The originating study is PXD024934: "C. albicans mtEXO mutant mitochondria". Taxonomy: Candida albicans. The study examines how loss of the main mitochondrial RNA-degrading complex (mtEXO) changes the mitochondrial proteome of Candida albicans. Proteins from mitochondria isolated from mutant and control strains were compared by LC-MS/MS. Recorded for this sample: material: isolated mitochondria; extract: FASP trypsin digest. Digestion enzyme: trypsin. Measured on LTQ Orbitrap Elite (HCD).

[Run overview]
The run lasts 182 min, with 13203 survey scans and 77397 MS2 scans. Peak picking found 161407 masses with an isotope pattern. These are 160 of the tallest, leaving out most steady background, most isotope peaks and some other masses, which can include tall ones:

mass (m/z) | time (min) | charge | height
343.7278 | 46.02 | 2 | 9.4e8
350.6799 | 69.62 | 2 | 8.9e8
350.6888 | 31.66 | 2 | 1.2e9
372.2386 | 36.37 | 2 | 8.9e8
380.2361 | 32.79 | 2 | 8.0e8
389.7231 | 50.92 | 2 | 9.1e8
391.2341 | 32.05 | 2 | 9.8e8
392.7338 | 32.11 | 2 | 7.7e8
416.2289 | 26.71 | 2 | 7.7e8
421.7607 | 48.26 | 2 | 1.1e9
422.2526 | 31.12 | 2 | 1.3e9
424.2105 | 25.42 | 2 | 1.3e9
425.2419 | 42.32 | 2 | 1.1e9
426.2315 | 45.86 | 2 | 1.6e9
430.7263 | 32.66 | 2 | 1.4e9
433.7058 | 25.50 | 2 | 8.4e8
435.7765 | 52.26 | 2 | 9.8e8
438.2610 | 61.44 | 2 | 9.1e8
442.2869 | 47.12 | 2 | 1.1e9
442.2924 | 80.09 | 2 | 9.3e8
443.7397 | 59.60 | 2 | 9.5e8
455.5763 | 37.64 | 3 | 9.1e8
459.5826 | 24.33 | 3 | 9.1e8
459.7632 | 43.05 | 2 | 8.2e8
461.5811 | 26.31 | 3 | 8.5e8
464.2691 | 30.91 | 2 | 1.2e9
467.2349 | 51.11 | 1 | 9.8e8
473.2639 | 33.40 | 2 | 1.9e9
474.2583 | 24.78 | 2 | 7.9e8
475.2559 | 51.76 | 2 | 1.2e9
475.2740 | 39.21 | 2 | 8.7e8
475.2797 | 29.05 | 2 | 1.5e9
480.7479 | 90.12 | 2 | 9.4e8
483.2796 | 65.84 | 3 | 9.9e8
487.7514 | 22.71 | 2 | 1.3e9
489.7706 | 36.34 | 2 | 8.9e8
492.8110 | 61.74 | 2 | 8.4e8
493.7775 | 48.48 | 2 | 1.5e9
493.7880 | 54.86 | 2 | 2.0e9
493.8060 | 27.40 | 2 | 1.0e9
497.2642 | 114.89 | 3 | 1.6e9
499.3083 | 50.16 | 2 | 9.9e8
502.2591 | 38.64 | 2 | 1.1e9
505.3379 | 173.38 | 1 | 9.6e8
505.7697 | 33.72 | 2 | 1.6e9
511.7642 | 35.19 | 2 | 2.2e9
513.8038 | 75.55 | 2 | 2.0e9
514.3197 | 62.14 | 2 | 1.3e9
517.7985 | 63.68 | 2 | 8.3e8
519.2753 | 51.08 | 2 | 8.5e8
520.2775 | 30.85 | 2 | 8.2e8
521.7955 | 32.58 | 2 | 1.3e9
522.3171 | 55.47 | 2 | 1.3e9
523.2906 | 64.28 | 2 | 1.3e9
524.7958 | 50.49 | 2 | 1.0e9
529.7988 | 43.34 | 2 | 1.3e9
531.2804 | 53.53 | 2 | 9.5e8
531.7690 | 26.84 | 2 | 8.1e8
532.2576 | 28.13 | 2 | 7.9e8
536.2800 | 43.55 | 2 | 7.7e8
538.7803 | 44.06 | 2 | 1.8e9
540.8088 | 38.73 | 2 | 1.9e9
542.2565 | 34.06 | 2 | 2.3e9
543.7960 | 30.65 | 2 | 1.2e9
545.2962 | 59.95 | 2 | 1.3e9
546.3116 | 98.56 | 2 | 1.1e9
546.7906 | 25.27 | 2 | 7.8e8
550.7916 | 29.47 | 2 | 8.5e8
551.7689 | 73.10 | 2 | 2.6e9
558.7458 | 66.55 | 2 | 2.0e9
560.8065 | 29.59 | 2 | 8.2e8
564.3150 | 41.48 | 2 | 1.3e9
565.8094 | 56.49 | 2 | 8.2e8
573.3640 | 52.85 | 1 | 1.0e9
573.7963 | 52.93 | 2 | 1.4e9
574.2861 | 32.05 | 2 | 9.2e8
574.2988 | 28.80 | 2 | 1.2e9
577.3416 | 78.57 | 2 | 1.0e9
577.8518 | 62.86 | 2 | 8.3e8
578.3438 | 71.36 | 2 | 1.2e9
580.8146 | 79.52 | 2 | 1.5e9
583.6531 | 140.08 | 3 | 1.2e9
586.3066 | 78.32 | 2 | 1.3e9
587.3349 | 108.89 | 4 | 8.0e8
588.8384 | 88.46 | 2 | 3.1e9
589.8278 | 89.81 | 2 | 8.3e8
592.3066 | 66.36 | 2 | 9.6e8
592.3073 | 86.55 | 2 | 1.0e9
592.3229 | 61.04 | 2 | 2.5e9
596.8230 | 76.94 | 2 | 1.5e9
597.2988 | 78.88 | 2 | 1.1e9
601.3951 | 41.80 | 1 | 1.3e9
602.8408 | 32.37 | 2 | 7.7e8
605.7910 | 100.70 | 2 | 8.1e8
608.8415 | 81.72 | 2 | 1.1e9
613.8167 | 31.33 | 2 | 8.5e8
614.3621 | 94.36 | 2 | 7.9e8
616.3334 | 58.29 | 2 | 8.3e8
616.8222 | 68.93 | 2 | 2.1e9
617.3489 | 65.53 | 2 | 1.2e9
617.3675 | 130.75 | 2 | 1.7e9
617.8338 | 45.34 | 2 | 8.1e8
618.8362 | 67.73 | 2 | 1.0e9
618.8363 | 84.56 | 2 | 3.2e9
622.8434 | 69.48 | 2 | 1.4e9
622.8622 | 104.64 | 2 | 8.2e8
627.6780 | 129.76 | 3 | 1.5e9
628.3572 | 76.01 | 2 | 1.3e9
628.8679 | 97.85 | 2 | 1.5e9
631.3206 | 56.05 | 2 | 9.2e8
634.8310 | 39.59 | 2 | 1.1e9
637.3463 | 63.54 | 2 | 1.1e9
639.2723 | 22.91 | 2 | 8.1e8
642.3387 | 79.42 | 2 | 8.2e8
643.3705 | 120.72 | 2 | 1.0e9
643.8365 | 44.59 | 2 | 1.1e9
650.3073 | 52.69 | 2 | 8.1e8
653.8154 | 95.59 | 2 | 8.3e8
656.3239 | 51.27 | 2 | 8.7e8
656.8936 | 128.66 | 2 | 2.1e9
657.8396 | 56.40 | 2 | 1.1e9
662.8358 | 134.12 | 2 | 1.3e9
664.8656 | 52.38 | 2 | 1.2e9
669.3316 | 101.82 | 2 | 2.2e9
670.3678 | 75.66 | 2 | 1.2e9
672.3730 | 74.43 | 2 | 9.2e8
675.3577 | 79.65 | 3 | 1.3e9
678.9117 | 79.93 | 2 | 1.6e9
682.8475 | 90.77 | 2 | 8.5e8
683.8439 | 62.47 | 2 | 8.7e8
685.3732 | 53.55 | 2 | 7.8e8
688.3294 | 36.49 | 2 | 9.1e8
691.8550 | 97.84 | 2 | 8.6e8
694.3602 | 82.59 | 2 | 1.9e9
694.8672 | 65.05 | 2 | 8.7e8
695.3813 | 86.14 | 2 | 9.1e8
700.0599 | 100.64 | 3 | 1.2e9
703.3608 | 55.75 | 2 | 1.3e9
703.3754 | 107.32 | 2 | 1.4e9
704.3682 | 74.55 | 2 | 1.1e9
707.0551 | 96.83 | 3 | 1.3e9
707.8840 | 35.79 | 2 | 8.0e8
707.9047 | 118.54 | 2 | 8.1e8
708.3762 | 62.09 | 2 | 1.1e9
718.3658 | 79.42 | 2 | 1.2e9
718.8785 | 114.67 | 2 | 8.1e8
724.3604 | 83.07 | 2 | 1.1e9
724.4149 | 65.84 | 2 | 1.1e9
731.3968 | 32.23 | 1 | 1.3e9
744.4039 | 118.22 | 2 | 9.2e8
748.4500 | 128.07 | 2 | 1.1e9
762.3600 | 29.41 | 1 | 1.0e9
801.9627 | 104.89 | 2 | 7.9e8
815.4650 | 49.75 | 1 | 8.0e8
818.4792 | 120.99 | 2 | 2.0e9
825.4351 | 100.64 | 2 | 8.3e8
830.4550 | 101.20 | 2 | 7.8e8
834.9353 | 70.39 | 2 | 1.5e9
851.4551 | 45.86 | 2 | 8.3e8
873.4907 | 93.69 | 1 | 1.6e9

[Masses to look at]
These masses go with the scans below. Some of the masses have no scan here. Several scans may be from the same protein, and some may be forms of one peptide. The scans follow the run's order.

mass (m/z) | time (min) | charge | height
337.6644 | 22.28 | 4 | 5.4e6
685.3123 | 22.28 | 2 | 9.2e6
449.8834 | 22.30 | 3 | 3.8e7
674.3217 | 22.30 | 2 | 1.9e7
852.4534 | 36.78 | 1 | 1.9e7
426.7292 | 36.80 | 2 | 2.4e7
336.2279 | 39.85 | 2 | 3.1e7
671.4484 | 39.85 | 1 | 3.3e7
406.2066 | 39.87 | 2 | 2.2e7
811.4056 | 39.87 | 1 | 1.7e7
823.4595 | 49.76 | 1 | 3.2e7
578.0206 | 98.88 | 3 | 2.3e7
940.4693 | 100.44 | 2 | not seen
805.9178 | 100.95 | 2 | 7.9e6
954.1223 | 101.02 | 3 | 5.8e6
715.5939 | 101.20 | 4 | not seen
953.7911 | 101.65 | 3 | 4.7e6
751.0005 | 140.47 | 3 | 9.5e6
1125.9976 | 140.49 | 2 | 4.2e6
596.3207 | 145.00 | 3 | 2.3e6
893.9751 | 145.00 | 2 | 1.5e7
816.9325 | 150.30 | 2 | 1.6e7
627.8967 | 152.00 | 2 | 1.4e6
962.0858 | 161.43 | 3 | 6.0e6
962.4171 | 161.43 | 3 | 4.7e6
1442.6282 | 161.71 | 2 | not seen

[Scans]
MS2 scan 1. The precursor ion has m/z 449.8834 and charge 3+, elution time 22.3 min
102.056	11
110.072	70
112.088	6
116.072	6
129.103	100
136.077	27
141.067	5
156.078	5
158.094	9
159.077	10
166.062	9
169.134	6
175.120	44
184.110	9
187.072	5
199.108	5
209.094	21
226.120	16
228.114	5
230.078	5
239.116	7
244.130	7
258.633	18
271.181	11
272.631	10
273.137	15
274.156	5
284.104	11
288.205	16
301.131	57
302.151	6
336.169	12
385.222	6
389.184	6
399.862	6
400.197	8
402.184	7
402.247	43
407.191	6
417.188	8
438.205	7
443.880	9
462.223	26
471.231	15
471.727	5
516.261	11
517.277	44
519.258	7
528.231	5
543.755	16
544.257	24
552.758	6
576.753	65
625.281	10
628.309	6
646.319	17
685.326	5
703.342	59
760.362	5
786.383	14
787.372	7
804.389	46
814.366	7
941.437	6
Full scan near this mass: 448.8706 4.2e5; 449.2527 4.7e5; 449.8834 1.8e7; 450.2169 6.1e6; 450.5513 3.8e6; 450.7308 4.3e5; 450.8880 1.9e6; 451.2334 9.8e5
Candidate sequences:
* DKYHTGEDNIR (near certain, 99%)
Source protein: Vacuolar membrane protease (CAALFM_C604650WA, Q59RF7)
Explained peaks: 102.06: imm. E, 110.07: imm. H, 112.09: imm. R-NH3, 136.08: imm. Y, 141.07: int(TG-H2O), 158.09: y1-NH3, 159.08: int(TG), 175.12: y1, 187.07: int(GE), 226.12: b2-H2O, 230.08: int(DN), 239.12: int(HT), 244.13: b2, 271.18: y2-NH3, 272.63: b4++, 273.14: int(YH-CO), 288.21: y2, 301.13: int(YH), 385.22: y3-NH3, 389.18: b3-H2O, 402.25: y3, 407.19: b3, 443.88: precursor-H2O+++, 462.22: y8-H2O++, 471.23: y8++, 516.26: a4, 517.28: y4, 543.76: y9-H2O++, 544.26: b4, 552.76: y9++, 628.31: y5-H2O, 646.32: y5, 685.33: y6-H2O, 703.34: y6, 786.38: y7-H2O, 804.39: y7

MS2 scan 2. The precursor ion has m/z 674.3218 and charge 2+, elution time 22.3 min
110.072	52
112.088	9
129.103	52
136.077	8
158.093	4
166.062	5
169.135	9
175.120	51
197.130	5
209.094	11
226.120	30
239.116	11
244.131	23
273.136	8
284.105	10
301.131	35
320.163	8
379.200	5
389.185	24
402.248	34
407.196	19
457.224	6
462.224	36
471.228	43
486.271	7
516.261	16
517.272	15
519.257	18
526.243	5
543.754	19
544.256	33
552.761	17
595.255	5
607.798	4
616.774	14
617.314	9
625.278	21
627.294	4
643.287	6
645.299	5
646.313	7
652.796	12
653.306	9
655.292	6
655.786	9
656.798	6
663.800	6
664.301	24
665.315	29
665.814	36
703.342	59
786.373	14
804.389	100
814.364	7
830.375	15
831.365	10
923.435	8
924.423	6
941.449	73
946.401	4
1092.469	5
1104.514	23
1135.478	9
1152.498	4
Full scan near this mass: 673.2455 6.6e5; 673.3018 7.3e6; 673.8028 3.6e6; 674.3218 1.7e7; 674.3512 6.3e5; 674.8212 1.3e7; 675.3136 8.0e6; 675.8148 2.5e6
The same neutral mass as scan 1, in a different charge state and at about the same time. The peaks in common include that scan's b4, y1, y3, y4, y6, y7, y8++ and y9++.
Candidate sequences:
* DKYHTGEDNIR (near certain, 99%)
Source protein: Vacuolar membrane protease (CAALFM_C604650WA, Q59RF7)
Explained peaks: 110.07: imm. H, 112.09: imm. R-NH3, 136.08: imm. Y, 158.09: y1-NH3, 175.12: y1, 226.12: b2-H2O, 239.12: int(HT), 244.13: b2, 273.14: int(YH-CO), 301.13: int(YH), 379.20: a3, 389.19: b3-H2O, 402.25: y3, 407.20: b3, 462.22: y8-H2O++, 471.23: y8++, 516.26: a4, 517.27: y4, 526.24: b4-H2O, 543.75: y9-H2O++, 544.26: b4, 552.76: y9++, 607.80: y10-H2O++, 627.29: b5-H2O, 645.30: b5, 665.32: precursor-H2O++, 665.81: precursor-NH3++, 703.34: y6, 786.37: y7-H2O, 804.39: y7, 831.37: b7, 923.44: y8-H2O, 924.42: y8-NH3, 941.45: y8, 946.40: b8, 1104.51: y9

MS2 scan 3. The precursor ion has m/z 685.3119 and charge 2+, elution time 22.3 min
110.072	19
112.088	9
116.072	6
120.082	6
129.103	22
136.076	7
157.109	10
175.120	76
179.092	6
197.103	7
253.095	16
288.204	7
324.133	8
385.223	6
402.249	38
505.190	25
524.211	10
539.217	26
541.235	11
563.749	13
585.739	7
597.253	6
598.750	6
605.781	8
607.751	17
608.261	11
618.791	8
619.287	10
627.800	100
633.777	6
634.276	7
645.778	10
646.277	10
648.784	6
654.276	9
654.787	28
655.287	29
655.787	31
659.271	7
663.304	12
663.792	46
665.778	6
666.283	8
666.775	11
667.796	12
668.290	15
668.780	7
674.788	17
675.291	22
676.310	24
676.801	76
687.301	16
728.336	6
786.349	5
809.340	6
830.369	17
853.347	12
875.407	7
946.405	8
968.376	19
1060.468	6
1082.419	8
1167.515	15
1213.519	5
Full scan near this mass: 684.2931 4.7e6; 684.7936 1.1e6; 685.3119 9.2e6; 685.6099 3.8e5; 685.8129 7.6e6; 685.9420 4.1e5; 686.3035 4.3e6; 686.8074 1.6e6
Relative to scan 2, this peptide measures about 21.98 Da heavier. Shared peaks include scan 2's y1 and y3. Shifted by that mass, divided by the ion's charge: scan 2's b7 to 853.35, b8 to 968.38, y9++ to 563.75.
Candidate sequences:
* DKYHTGEDNIR with a sodium ion in place of a proton (+21.982 Da) (unlocalised) (very likely, 90%)
Source protein: Vacuolar membrane protease (CAALFM_C604650WA, Q59RF7)
Explained peaks: 110.07: imm. H, 112.09: imm. R-NH3, 136.08: imm. Y, 157.11: y1-H2O, 175.12: y1, 288.20: y2, 385.22: y3-NH3, 402.25: y3, 563.75: y9++, 618.79: y10-H2O++, 619.29: y10-NH3++, 627.80: y10++, 676.31: precursor-H2O++, 676.80: precursor-NH3++, 809.34: y7-NH3, 853.35: b7, 946.41: y8-NH3, 968.38: b8, 1082.42: b9

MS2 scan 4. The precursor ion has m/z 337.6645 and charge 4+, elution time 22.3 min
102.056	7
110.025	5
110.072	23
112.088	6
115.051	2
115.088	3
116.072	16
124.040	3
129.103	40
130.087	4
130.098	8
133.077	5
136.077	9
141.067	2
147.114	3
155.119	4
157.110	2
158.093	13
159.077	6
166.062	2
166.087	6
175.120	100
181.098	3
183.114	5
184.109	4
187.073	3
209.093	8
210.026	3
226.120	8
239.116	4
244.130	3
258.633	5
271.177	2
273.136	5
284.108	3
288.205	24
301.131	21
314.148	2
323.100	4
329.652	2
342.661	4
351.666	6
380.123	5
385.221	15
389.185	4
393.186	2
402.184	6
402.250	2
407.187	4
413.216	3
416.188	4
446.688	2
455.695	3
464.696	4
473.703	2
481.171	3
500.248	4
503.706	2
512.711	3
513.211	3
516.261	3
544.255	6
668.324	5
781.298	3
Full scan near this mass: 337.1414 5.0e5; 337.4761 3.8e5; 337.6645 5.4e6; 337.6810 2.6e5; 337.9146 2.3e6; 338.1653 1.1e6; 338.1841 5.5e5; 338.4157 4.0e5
The same neutral mass as scan 2, in a different charge state and at about the same time. Shared peaks include that scan's b2, b4, y1 and y3.
Candidate sequences:
* DKYHTGEDNIR (near certain, 98%)
Source protein: Vacuolar membrane protease (CAALFM_C604650WA, Q59RF7)
Explained peaks: 102.06: imm. E, 110.07: imm. H, 112.09: imm. R-NH3, 136.08: imm. Y, 141.07: int(TG-H2O), 157.11: y1-H2O, 158.09: y1-NH3, 159.08: int(TG), 175.12: y1, 187.07: int(GE), 226.12: b2-H2O, 239.12: int(HT), 244.13: b2, 271.18: y2-NH3, 273.14: int(YH-CO), 288.21: y2, 301.13: int(YH), 314.15: b5-H2O++, 342.66: b6-H2O++, 351.67: b6++, 385.22: y3-NH3, 389.19: b3-H2O, 402.25: y3, 416.19: b7++, 464.70: b8-H2O++, 473.70: b8++, 500.25: y4-NH3, 516.26: a4, 544.26: b4

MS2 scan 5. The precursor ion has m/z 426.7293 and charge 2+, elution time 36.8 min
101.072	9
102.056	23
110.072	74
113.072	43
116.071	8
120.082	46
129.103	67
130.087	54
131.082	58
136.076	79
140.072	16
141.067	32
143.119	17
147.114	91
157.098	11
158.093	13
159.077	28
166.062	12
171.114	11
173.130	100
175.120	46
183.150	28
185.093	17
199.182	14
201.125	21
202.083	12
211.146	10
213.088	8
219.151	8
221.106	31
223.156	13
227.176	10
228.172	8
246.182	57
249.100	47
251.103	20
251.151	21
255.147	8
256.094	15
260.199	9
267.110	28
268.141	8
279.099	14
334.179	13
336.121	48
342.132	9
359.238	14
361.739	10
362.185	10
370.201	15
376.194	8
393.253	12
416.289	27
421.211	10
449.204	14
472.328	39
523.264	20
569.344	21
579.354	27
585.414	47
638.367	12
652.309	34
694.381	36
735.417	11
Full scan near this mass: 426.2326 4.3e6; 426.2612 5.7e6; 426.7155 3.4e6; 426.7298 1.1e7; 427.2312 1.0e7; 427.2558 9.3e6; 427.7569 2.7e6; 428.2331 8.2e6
Candidate sequences:
* GTDYGIVK (near certain, 99%)
Source protein: Vacuolar membrane protease (CAALFM_C604650WA, Q59RF7)
Explained peaks: 129.10: y1-H2O, 130.09: y1-NH3, 131.08: a2, 136.08: imm. Y, 141.07: b2-H2O, 147.11: y1, 159.08: b2, 228.17: y2-H2O, 246.18: y2, 256.09: b3-H2O, 334.18: int(YGI), 336.12: int(DYG), 416.29: y4, 449.20: int(DYGI), 579.35: y5, 694.38: y6

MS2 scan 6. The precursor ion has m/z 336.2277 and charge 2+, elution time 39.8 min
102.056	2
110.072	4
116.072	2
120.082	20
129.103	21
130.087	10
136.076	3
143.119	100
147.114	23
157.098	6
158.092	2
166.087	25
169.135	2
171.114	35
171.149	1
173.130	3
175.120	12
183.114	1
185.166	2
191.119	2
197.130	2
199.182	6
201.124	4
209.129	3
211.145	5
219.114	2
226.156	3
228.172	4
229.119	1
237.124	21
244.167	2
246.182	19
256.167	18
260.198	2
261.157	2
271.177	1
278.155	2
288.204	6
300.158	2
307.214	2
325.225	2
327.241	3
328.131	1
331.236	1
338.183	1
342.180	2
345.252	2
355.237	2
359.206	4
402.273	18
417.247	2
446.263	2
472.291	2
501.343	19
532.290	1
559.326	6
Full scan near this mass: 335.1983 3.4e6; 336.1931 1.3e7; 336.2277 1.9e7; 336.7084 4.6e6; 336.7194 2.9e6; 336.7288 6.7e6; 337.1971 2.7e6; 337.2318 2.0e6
Candidate sequences:
* GLVGVVK (near certain, 99%)
Source protein: Vacuolar membrane protease (CAALFM_C604650WA, Q59RF7)
Explained peaks: 129.10: y1-H2O, 130.09: y1-NH3, 143.12: a2, 147.11: y1, 157.10: int(VG), 171.11: b2, 228.17: y2-H2O, 246.18: y2, 256.17: int(VGV), 327.24: y3-H2O, 345.25: y3, 355.24: int(VGVV), 402.27: y4, 501.34: y5

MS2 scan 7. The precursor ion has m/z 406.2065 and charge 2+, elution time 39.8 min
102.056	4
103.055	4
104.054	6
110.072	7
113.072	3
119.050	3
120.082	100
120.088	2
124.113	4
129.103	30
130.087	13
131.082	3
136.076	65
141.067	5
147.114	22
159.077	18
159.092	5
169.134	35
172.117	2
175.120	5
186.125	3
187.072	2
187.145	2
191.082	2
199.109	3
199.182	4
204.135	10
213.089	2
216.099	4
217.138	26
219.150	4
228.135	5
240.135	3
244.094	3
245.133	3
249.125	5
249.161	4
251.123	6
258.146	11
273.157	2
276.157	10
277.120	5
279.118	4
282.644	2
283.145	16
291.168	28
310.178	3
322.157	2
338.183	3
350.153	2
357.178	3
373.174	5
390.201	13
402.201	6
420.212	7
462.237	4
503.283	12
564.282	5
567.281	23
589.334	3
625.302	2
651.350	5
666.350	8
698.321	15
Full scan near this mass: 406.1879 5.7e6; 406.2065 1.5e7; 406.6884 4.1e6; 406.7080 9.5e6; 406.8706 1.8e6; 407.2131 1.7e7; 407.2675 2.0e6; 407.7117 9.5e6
Candidate sequences:
* IMFESGK (near certain, 99%)
Source protein: Vacuolar membrane protease (CAALFM_C604650WA, Q59RF7)
Explained peaks: 102.06: imm. E, 104.05: imm. M, 120.08: imm. F, 129.10: y1-H2O, 130.09: y1-NH3, 147.11: y1, 186.13: y2-H2O, 204.14: y2, 217.14: a2, 245.13: b2, 249.13: int(FE-CO), 251.12: int(MF-CO), 273.16: y3-H2O, 277.12: int(FE), 279.12: int(MF), 291.17: y3, 402.20: y4-H2O, 420.21: y4, 567.28: y5, 698.32: y6

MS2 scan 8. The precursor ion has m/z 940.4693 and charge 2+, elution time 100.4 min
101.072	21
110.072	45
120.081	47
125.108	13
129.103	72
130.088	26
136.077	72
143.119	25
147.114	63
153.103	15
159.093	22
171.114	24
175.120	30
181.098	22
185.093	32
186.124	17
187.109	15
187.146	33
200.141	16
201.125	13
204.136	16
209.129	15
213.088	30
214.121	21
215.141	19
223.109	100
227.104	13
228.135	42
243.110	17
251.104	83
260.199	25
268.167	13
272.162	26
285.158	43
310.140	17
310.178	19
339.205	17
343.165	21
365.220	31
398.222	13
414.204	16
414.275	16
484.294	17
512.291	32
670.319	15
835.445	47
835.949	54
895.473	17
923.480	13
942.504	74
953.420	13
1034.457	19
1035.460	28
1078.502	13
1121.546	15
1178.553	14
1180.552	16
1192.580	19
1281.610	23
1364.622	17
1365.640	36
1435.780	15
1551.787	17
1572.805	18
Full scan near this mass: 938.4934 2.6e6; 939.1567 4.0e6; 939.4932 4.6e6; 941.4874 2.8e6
Candidate sequences:
* GLNVNVTNLADEEQFSK at M+2 (long shot, 35%)
* GLNVN[Deamidated]VTNLADEEQFSK at M+1 (long shot, 25%)
* another sequence or form (toss-up, 40%)
The extra dalton could be deamidation or an isotope peak.
Source protein: Dcg1p (DCG1, A0A1D8PJG9), if the peptide is right
Explained peaks, taking the likeliest candidate: 101.07: imm. Q, 120.08: imm. F, 129.10: y1-H2O, 130.09: y1-NH3, 143.12: a2, 147.11: y1, 153.10: b2-H2O, 171.11: b2, 285.16: b3, 953.42: y8, 1180.55: y10, 1281.61: y11

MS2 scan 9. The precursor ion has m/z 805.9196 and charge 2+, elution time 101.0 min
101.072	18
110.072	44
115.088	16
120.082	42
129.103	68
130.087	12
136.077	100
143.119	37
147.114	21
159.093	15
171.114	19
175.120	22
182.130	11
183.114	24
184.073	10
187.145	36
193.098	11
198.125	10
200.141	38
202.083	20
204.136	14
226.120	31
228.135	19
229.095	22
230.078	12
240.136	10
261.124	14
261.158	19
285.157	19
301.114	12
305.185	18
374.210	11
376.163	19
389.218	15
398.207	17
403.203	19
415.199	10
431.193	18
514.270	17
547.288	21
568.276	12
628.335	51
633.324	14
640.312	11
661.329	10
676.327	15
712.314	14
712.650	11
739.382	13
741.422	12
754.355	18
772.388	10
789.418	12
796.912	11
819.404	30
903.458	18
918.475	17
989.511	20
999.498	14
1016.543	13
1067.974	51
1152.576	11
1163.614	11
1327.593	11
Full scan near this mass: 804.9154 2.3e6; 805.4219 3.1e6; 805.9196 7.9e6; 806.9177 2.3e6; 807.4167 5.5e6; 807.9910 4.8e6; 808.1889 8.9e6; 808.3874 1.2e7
Candidate sequences:
* QVGYFLNLEGTGAGGK (near certain, 99%)
Source protein: Vacuolar membrane protease (CAALFM_C604650WA, Q59RF7)
Explained peaks: 101.07: a1, 120.08: imm. F, 129.10: y1-H2O, 130.09: y1-NH3, 136.08: imm. Y, 147.11: y1, 200.14: a2, 204.14: y2, 228.14: b2, 261.16: y3, 285.16: b3, 389.22: y5, 431.19: b4-NH3, 547.29: y7, 676.33: y8, 772.39: y9-NH3, 789.42: y9, 796.91: precursor-H2O++, 903.46: y10, 918.48: b8-NH3, 1016.54: y11, 1163.61: y12

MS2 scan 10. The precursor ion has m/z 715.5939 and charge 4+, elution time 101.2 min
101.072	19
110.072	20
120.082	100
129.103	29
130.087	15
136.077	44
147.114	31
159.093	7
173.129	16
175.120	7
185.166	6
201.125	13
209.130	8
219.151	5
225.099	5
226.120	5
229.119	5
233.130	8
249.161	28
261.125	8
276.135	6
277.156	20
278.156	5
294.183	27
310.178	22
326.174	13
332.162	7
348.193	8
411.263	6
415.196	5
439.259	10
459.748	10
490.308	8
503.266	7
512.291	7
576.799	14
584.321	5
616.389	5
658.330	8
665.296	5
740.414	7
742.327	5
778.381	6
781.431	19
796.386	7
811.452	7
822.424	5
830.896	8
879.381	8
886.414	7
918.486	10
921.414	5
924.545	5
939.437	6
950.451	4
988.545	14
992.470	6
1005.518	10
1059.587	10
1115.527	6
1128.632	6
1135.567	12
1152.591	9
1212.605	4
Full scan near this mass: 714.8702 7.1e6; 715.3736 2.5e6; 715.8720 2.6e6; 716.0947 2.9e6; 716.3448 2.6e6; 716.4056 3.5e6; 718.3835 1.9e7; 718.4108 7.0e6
Candidate sequences:
* YPYATSIFQQGFNNHVIHSETDYK (very likely, 90%)
Source protein: Vacuolar membrane protease (CAALFM_C604650WA, Q59RF7)
Explained peaks: 101.07: imm. Q, 110.07: imm. H, 120.08: imm. F, 129.10: y1-H2O, 130.09: y1-NH3, 136.08: imm. Y, 147.11: y1, 173.13: int(SI-CO), 201.13: int(SI), 225.10: int(HS), 233.13: a2, 261.13: b2, 276.14: int(FQ), 310.18: y2, 332.16: int(PYA), 348.19: int(SIF), 665.30: b6-H2O, 742.33: y6, 778.38: b7-H2O, 796.39: b7, 830.90: y14++, 879.38: y7, 886.41: y15-NH3++, 950.45: y16-NH3++, 992.47: y8

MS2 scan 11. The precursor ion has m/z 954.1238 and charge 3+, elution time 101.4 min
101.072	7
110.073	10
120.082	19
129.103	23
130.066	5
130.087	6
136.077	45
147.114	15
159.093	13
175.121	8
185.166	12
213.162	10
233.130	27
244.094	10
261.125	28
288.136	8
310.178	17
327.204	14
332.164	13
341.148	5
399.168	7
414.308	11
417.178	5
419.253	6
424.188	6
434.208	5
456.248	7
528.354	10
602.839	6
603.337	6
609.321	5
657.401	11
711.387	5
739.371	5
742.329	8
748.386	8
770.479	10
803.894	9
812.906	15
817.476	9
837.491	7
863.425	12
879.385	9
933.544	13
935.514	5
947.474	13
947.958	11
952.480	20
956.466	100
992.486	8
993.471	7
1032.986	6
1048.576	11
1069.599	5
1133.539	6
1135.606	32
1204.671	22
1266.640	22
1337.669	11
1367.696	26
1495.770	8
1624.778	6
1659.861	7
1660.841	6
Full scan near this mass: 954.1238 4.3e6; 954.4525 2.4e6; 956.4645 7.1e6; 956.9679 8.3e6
Candidate sequences:
* YPYATSIFQQGFNNHVIHSETDYK at M+1 (likely, 70%)
* YPYATSIFQQGFNN[Deamidated]HVIHSETDYK (long shot, 10%)
* YPYATSIFQQGFN[Deamidated]NHVIHSETDYK (long shot, 10%)
* another sequence or form (long shot, 10%)
The extra dalton could be deamidation or an isotope peak.
Source protein: Vacuolar membrane protease (CAALFM_C604650WA, Q59RF7)
Explained peaks, taking the likeliest candidate: 101.07: imm. Q, 110.07: imm. H, 120.08: imm. F, 129.10: y1-H2O, 130.09: y1-NH3, 136.08: imm. Y, 147.11: y1, 233.13: a2, 261.13: b2, 310.18: y2, 332.16: int(PYA), 424.19: b3, 742.33: y6, 879.39: y7

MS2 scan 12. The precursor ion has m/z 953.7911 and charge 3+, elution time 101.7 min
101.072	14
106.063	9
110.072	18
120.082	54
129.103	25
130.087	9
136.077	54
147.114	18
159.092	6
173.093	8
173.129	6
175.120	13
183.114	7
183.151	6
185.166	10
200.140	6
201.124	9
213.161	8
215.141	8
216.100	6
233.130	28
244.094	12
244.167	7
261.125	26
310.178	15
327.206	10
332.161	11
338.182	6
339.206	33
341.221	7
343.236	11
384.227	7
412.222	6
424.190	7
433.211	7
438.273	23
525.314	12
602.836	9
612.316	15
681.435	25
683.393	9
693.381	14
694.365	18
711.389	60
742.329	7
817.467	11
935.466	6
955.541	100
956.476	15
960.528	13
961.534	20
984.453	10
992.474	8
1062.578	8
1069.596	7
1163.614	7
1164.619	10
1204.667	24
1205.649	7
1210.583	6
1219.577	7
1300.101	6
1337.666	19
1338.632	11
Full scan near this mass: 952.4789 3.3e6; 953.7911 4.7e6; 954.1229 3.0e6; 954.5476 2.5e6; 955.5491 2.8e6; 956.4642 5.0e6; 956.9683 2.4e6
Same neutral mass as scan 10, in a different charge state and at about the same time. Shared peaks include scan 10's b2, y1, y2, y6 and y8.
Candidate sequences:
* YPYATSIFQQGFNNHVIHSETDYK (very likely, 90%)
Source protein: Vacuolar membrane protease (CAALFM_C604650WA, Q59RF7)
Explained peaks: 101.07: imm. Q, 110.07: imm. H, 120.08: imm. F, 129.10: y1-H2O, 130.09: y1-NH3, 136.08: imm. Y, 147.11: y1, 233.13: a2, 261.13: b2, 310.18: y2, 332.16: int(PYA), 338.18: int(IHS), 424.19: b3, 433.21: int(PYAT), 742.33: y6, 992.47: y8, 1210.58: y10-H2O

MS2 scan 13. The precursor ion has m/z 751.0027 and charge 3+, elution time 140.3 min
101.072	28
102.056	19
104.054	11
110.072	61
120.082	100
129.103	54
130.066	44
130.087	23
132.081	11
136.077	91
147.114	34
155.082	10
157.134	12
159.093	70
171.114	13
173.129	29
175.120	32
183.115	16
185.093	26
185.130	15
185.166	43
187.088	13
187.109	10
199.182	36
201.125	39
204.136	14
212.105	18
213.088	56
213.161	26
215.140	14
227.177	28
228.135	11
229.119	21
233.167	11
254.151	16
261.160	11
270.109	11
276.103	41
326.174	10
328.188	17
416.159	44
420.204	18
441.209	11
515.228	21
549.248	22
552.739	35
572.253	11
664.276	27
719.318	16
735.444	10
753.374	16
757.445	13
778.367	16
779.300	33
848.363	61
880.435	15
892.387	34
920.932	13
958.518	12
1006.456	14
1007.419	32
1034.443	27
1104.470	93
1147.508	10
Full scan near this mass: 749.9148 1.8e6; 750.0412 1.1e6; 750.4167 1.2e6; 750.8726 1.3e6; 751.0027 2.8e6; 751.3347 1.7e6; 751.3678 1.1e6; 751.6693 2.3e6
Candidate sequences:
* DYHVGFEWLPDIDDEGGMR (near certain, 99%)
Source protein: Vacuolar membrane protease (CAALFM_C604650WA, Q59RF7)
Explained peaks: 102.06: imm. E, 104.05: imm. M, 110.07: imm. H, 120.08: imm. F, 136.08: imm. Y, 159.09: imm. W, 175.12: y1, 185.09: int(PD-CO), 201.13: int(DI-CO), 213.09: int(PD), 229.12: int(DI), 326.17: int(LPD), 416.16: b3, 420.20: y4, 515.23: b4, 549.25: y5, 552.74: y10++, 572.25: b5, 664.28: y6, 719.32: b6, 779.30: y7, 848.36: b7, 892.39: y8, 1007.42: y9, 1034.44: b8, 1104.47: y10

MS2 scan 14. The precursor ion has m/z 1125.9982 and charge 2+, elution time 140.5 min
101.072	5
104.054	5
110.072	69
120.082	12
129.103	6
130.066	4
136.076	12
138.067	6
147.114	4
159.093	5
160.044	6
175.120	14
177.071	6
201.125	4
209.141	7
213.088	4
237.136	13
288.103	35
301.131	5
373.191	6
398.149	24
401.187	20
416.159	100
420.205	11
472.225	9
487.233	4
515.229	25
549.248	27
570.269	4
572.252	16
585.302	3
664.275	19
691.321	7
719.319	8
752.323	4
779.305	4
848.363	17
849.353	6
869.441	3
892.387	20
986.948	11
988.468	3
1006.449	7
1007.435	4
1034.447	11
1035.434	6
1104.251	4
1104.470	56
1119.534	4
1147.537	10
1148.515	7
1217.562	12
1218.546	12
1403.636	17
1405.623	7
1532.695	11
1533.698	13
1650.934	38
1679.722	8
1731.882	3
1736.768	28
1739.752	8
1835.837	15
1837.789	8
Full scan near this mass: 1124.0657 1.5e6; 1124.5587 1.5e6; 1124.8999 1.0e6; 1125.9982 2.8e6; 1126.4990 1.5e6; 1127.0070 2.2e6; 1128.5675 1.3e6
The same neutral mass as scan 13, at another charge and at about the same time. The peaks in common include that scan's b8, y1, y4, y5, y6, y7, y8 and y10.
Candidate sequences:
* DYHVGFEWLPDIDDEGGMR (near certain, 99%)
Source protein: Vacuolar membrane protease (CAALFM_C604650WA, Q59RF7)
Explained peaks: 104.05: imm. M, 110.07: imm. H, 120.08: imm. F, 136.08: imm. Y, 159.09: imm. W, 175.12: y1, 209.14: int(HV-CO), 213.09: int(PD), 237.14: int(HV), 301.13: int(YH), 398.15: b3-H2O, 416.16: b3, 420.21: y4, 487.23: a4, 515.23: b4, 549.25: y5, 572.25: b5, 664.28: y6, 691.32: a6, 719.32: b6, 779.31: y7, 848.36: b7, 892.39: y8, 986.95: y17++, 1006.45: a8, 1034.45: b8, 1104.47: y10, 1119.53: a9, 1147.54: b9, 1217.56: y11, 1403.64: y12, 1736.77: y15, 1835.84: y16

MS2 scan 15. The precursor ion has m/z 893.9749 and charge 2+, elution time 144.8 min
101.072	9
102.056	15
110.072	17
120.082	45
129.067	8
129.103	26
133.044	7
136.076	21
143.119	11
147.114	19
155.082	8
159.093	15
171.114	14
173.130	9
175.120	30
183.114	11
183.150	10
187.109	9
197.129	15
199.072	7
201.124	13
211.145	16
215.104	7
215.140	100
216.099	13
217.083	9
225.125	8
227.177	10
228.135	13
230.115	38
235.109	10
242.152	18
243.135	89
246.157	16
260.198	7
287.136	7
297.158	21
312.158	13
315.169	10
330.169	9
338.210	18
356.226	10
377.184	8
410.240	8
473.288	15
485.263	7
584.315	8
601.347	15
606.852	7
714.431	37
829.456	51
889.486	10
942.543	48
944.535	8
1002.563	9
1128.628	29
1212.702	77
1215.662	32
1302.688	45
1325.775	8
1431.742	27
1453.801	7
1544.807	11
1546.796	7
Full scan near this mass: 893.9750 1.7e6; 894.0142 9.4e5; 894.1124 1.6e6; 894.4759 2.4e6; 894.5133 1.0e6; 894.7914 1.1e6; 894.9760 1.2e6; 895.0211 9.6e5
Candidate sequences:
* EILESSWLDLQNIAR (near certain, 99%)
Source protein: Vacuolar membrane protease (CAALFM_C604650WA, Q59RF7)
Explained peaks: 101.07: imm. Q, 102.06: a1, 159.09: imm. W, 175.12: y1, 199.07: int(ES-H2O), 215.14: a2, 217.08: int(ES), 225.13: b2-H2O, 227.18: int(IL), 228.14: int(NI), 242.15: int(LQ), 243.14: b2, 246.16: y2, 312.16: int(LES-H2O), 330.17: int(LES), 338.21: b3-H2O, 356.23: b3, 473.29: y4, 485.26: b4, 584.32: y5-NH3, 601.35: y5, 714.43: y6, 829.46: y7, 942.54: y8, 1128.63: y9, 1215.66: y10, 1302.69: y11, 1431.74: y12, 1544.81: y13

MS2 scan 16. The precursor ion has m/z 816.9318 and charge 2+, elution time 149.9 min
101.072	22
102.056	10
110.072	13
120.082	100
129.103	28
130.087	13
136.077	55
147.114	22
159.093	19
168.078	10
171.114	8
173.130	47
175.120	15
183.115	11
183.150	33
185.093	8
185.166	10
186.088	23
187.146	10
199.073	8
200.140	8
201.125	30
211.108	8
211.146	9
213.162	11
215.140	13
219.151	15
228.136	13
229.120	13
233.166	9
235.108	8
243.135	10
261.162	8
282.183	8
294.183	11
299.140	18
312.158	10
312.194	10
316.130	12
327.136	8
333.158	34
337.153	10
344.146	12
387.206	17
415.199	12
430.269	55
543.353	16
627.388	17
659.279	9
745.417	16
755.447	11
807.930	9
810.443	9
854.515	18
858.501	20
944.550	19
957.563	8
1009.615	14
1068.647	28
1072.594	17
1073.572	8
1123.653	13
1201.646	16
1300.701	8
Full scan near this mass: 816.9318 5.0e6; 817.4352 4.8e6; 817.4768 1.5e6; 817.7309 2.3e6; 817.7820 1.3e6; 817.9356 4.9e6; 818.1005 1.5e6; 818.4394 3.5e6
Candidate sequences:
* QGFVEDVLSDLPSVK (near certain, 99%)
Source protein: Vacuolar membrane protease (CAALFM_C604650WA, Q59RF7)
Explained peaks: 101.07: a1, 102.06: imm. E, 120.08: imm. F, 129.10: y1-H2O, 130.09: y1-NH3, 147.11: y1, 168.08: b2-H2O, 186.09: b2, 316.13: b3-NH3, 333.16: b3, 344.15: int(VED), 415.20: b4-NH3, 430.27: y4, 543.35: y5, 659.28: b6-NH3, 745.42: y7, 807.93: precursor-H2O++, 858.50: y8, 957.56: y9, 1072.59: y10, 1201.65: y11, 1300.70: y12

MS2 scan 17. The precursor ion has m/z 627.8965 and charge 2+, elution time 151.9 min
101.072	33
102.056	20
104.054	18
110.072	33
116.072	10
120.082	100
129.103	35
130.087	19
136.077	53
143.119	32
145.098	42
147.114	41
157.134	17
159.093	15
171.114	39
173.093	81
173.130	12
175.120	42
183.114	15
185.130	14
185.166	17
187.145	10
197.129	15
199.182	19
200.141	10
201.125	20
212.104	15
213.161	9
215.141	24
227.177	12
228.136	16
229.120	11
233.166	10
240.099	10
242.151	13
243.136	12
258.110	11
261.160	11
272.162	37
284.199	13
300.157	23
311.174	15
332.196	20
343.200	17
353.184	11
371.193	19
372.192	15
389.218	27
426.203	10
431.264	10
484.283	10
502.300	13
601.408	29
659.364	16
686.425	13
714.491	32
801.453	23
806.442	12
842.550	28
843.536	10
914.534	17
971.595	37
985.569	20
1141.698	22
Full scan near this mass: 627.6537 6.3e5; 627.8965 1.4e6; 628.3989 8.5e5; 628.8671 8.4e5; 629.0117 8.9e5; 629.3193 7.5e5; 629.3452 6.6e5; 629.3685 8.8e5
Candidate sequences:
* IGIEQLVTLIR (near certain, 99%)
Source protein: Dcg1p (DCG1, A0A1D8PJG9)
Explained peaks: 101.07: imm. Q, 102.06: imm. E, 143.12: a2, 171.11: b2, 175.12: y1, 284.20: b3, 601.41: y5, 714.49: y6, 842.55: y7, 971.60: y8, 1141.70: y10
Probably mixed in: TAVALDAILNQK/2 at m/z 628.87, with 147.11: y1, 173.09: b2, 272.16: b3, 343.20: b4, 389.22: y3, 502.30: y4, 686.43: y6, 801.45: y7, 914.53: y8, 985.57: y9

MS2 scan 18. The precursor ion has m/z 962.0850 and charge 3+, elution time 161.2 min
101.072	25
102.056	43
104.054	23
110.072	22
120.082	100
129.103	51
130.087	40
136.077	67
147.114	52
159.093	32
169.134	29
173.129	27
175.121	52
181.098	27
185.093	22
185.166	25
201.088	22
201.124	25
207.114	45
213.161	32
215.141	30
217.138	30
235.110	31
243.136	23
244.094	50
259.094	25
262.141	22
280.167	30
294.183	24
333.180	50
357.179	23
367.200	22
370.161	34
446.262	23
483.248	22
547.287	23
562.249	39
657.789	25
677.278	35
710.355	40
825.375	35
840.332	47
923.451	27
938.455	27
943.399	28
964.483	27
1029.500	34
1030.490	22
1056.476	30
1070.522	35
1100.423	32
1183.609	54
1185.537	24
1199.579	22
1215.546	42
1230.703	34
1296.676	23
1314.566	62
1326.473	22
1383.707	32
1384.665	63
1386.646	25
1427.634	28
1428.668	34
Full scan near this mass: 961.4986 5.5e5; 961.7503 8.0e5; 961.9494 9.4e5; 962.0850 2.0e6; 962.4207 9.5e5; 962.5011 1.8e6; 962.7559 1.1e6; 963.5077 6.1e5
Candidate sequences:
* ANDQVHDYLEEIIQDMEYDNDGEK at M+1 (very likely, 90%)
Source protein: Vacuolar membrane protease (CAALFM_C604650WA, Q59RF7)
Explained peaks: 101.07: imm. Q, 102.06: imm. E, 104.05: imm. M, 110.07: imm. H, 129.10: y1-H2O, 130.09: y1-NH3, 136.08: imm. Y, 147.11: y1, 333.18: y3, 357.18: int(IQD), 562.25: y5, 657.79: b11++, 677.28: y6, 840.33: y7, 943.40: b8, 1056.48: b9, 1100.42: y9, 1185.54: b10, 1314.57: b11, 1326.47: y11-NH3, 1427.63: b12

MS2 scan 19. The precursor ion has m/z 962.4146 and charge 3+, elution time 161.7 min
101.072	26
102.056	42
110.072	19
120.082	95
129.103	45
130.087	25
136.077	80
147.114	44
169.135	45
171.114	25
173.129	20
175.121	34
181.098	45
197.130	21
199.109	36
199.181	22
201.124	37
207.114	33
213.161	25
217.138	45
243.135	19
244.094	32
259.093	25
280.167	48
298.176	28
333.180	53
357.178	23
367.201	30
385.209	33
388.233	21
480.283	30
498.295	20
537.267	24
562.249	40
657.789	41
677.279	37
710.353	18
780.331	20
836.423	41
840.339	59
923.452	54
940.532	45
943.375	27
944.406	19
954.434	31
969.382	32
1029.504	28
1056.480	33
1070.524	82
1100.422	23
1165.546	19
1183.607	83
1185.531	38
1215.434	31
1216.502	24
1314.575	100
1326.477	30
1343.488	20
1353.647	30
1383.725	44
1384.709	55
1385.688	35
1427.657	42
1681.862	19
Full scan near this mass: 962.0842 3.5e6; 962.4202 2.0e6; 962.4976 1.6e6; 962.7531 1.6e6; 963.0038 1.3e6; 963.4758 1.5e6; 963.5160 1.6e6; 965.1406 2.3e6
Candidate sequences:
* ANDQVHDYLEEIIQ[Deamidated]DMEYDNDGEK at M+1 (toss-up, 50%)
* ANDQVHDYLEEIIQDMEYDNDGEK at M+2 (toss-up, 40%)
The extra dalton could be deamidation or an isotope peak.
Source protein: Vacuolar membrane protease (CAALFM_C604650WA, Q59RF7)
Explained peaks, taking the likeliest candidate: 101.07: imm. Q, 102.06: imm. E, 110.07: imm. H, 129.10: y1-H2O, 130.09: y1-NH3, 136.08: imm. Y, 147.11: y1, 333.18: y3, 562.25: y5, 657.79: b11++, 677.28: y6, 780.33: b7, 840.34: y7, 943.38: b8, 969.38: y8, 1056.48: b9, 1100.42: y9, 1185.53: b10, 1215.43: y10, 1314.58: b11, 1326.48: y11-H2O, 1427.66: b12

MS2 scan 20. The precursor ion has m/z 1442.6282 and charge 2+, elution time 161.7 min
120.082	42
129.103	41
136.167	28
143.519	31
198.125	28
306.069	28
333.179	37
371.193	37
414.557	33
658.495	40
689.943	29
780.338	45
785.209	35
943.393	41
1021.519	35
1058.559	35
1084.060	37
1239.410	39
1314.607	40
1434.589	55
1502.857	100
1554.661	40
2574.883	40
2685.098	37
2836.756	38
Candidate sequences:
* ANDQVHDYLEEIIQDMEYDNDGEK at M+1 (toss-up, 55%)
* another sequence or form (toss-up, 45%)
Source protein: Vacuolar membrane protease (CAALFM_C604650WA, Q59RF7), if the peptide is right
Explained peaks: 129.10: y1-H2O, 333.18: y3, 780.34: b7, 943.39: b8

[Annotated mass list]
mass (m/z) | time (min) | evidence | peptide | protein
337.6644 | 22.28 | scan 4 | DKYHTGEDNIR | CAALFM_C604650WA
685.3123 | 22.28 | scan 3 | DKYHTGEDNIR plus a sodium ion in place of a proton (+21.982 Da), site not determined | CAALFM_C604650WA
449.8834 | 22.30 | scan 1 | DKYHTGEDNIR | CAALFM_C604650WA
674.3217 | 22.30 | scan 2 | DKYHTGEDNIR | CAALFM_C604650WA
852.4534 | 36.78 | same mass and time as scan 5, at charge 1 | GTDYGIVK | CAALFM_C604650WA
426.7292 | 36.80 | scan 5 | GTDYGIVK | CAALFM_C604650WA
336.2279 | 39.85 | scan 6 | GLVGVVK | CAALFM_C604650WA
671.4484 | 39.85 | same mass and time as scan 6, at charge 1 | GLVGVVK | CAALFM_C604650WA
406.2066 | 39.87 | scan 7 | IMFESGK | CAALFM_C604650WA
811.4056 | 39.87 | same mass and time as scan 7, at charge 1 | IMFESGK | CAALFM_C604650WA
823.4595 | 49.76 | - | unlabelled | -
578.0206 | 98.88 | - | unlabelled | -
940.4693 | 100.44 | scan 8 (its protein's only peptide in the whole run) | GLNVNVTNLADEEQFSK at M+2 (only a guess) | DCG1, if the peptide is right (rests on one peptide)
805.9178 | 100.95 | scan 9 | QVGYFLNLEGTGAGGK | CAALFM_C604650WA
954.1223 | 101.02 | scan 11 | YPYATSIFQQGFNNHVIHSETDYK at M+1 (uncertain) | CAALFM_C604650WA
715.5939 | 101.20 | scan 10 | YPYATSIFQQGFNNHVIHSETDYK | CAALFM_C604650WA
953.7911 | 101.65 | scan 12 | YPYATSIFQQGFNNHVIHSETDYK | CAALFM_C604650WA
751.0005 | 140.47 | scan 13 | DYHVGFEWLPDIDDEGGMR | CAALFM_C604650WA
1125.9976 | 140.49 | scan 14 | DYHVGFEWLPDIDDEGGMR | CAALFM_C604650WA
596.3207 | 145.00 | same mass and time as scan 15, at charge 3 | EILESSWLDLQNIAR | CAALFM_C604650WA
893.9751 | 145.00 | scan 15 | EILESSWLDLQNIAR | CAALFM_C604650WA
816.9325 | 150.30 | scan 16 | QGFVEDVLSDLPSVK | CAALFM_C604650WA
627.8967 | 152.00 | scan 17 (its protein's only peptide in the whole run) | IGIEQLVTLIR | DCG1 (rests on one peptide)
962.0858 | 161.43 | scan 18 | ANDQVHDYLEEIIQDMEYDNDGEK at M+1 | CAALFM_C604650WA
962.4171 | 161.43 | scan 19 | ANDQVHDYLEEIIQ[Deamidated]DMEYDNDGEK at M+1 (uncertain) | CAALFM_C604650WA
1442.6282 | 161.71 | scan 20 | ANDQVHDYLEEIIQDMEYDNDGEK at M+1 (uncertain) | CAALFM_C604650WA, if the peptide is right

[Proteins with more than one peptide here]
- Scans 1, 2, 3, 4, 5, 6, 7, 9, 10, 11, 12, 13, 14, 15, 16, 18 and 19: 10 peptides of Vacuolar membrane protease (CAALFM_C604650WA, Q59RF7). These scans cover residues 74-88, 97-127, 219-234, 240-247, 254-277, 296-306, 647-661, 776-794 and 827-833 of its 837 residues. Scan 20 may belong here too.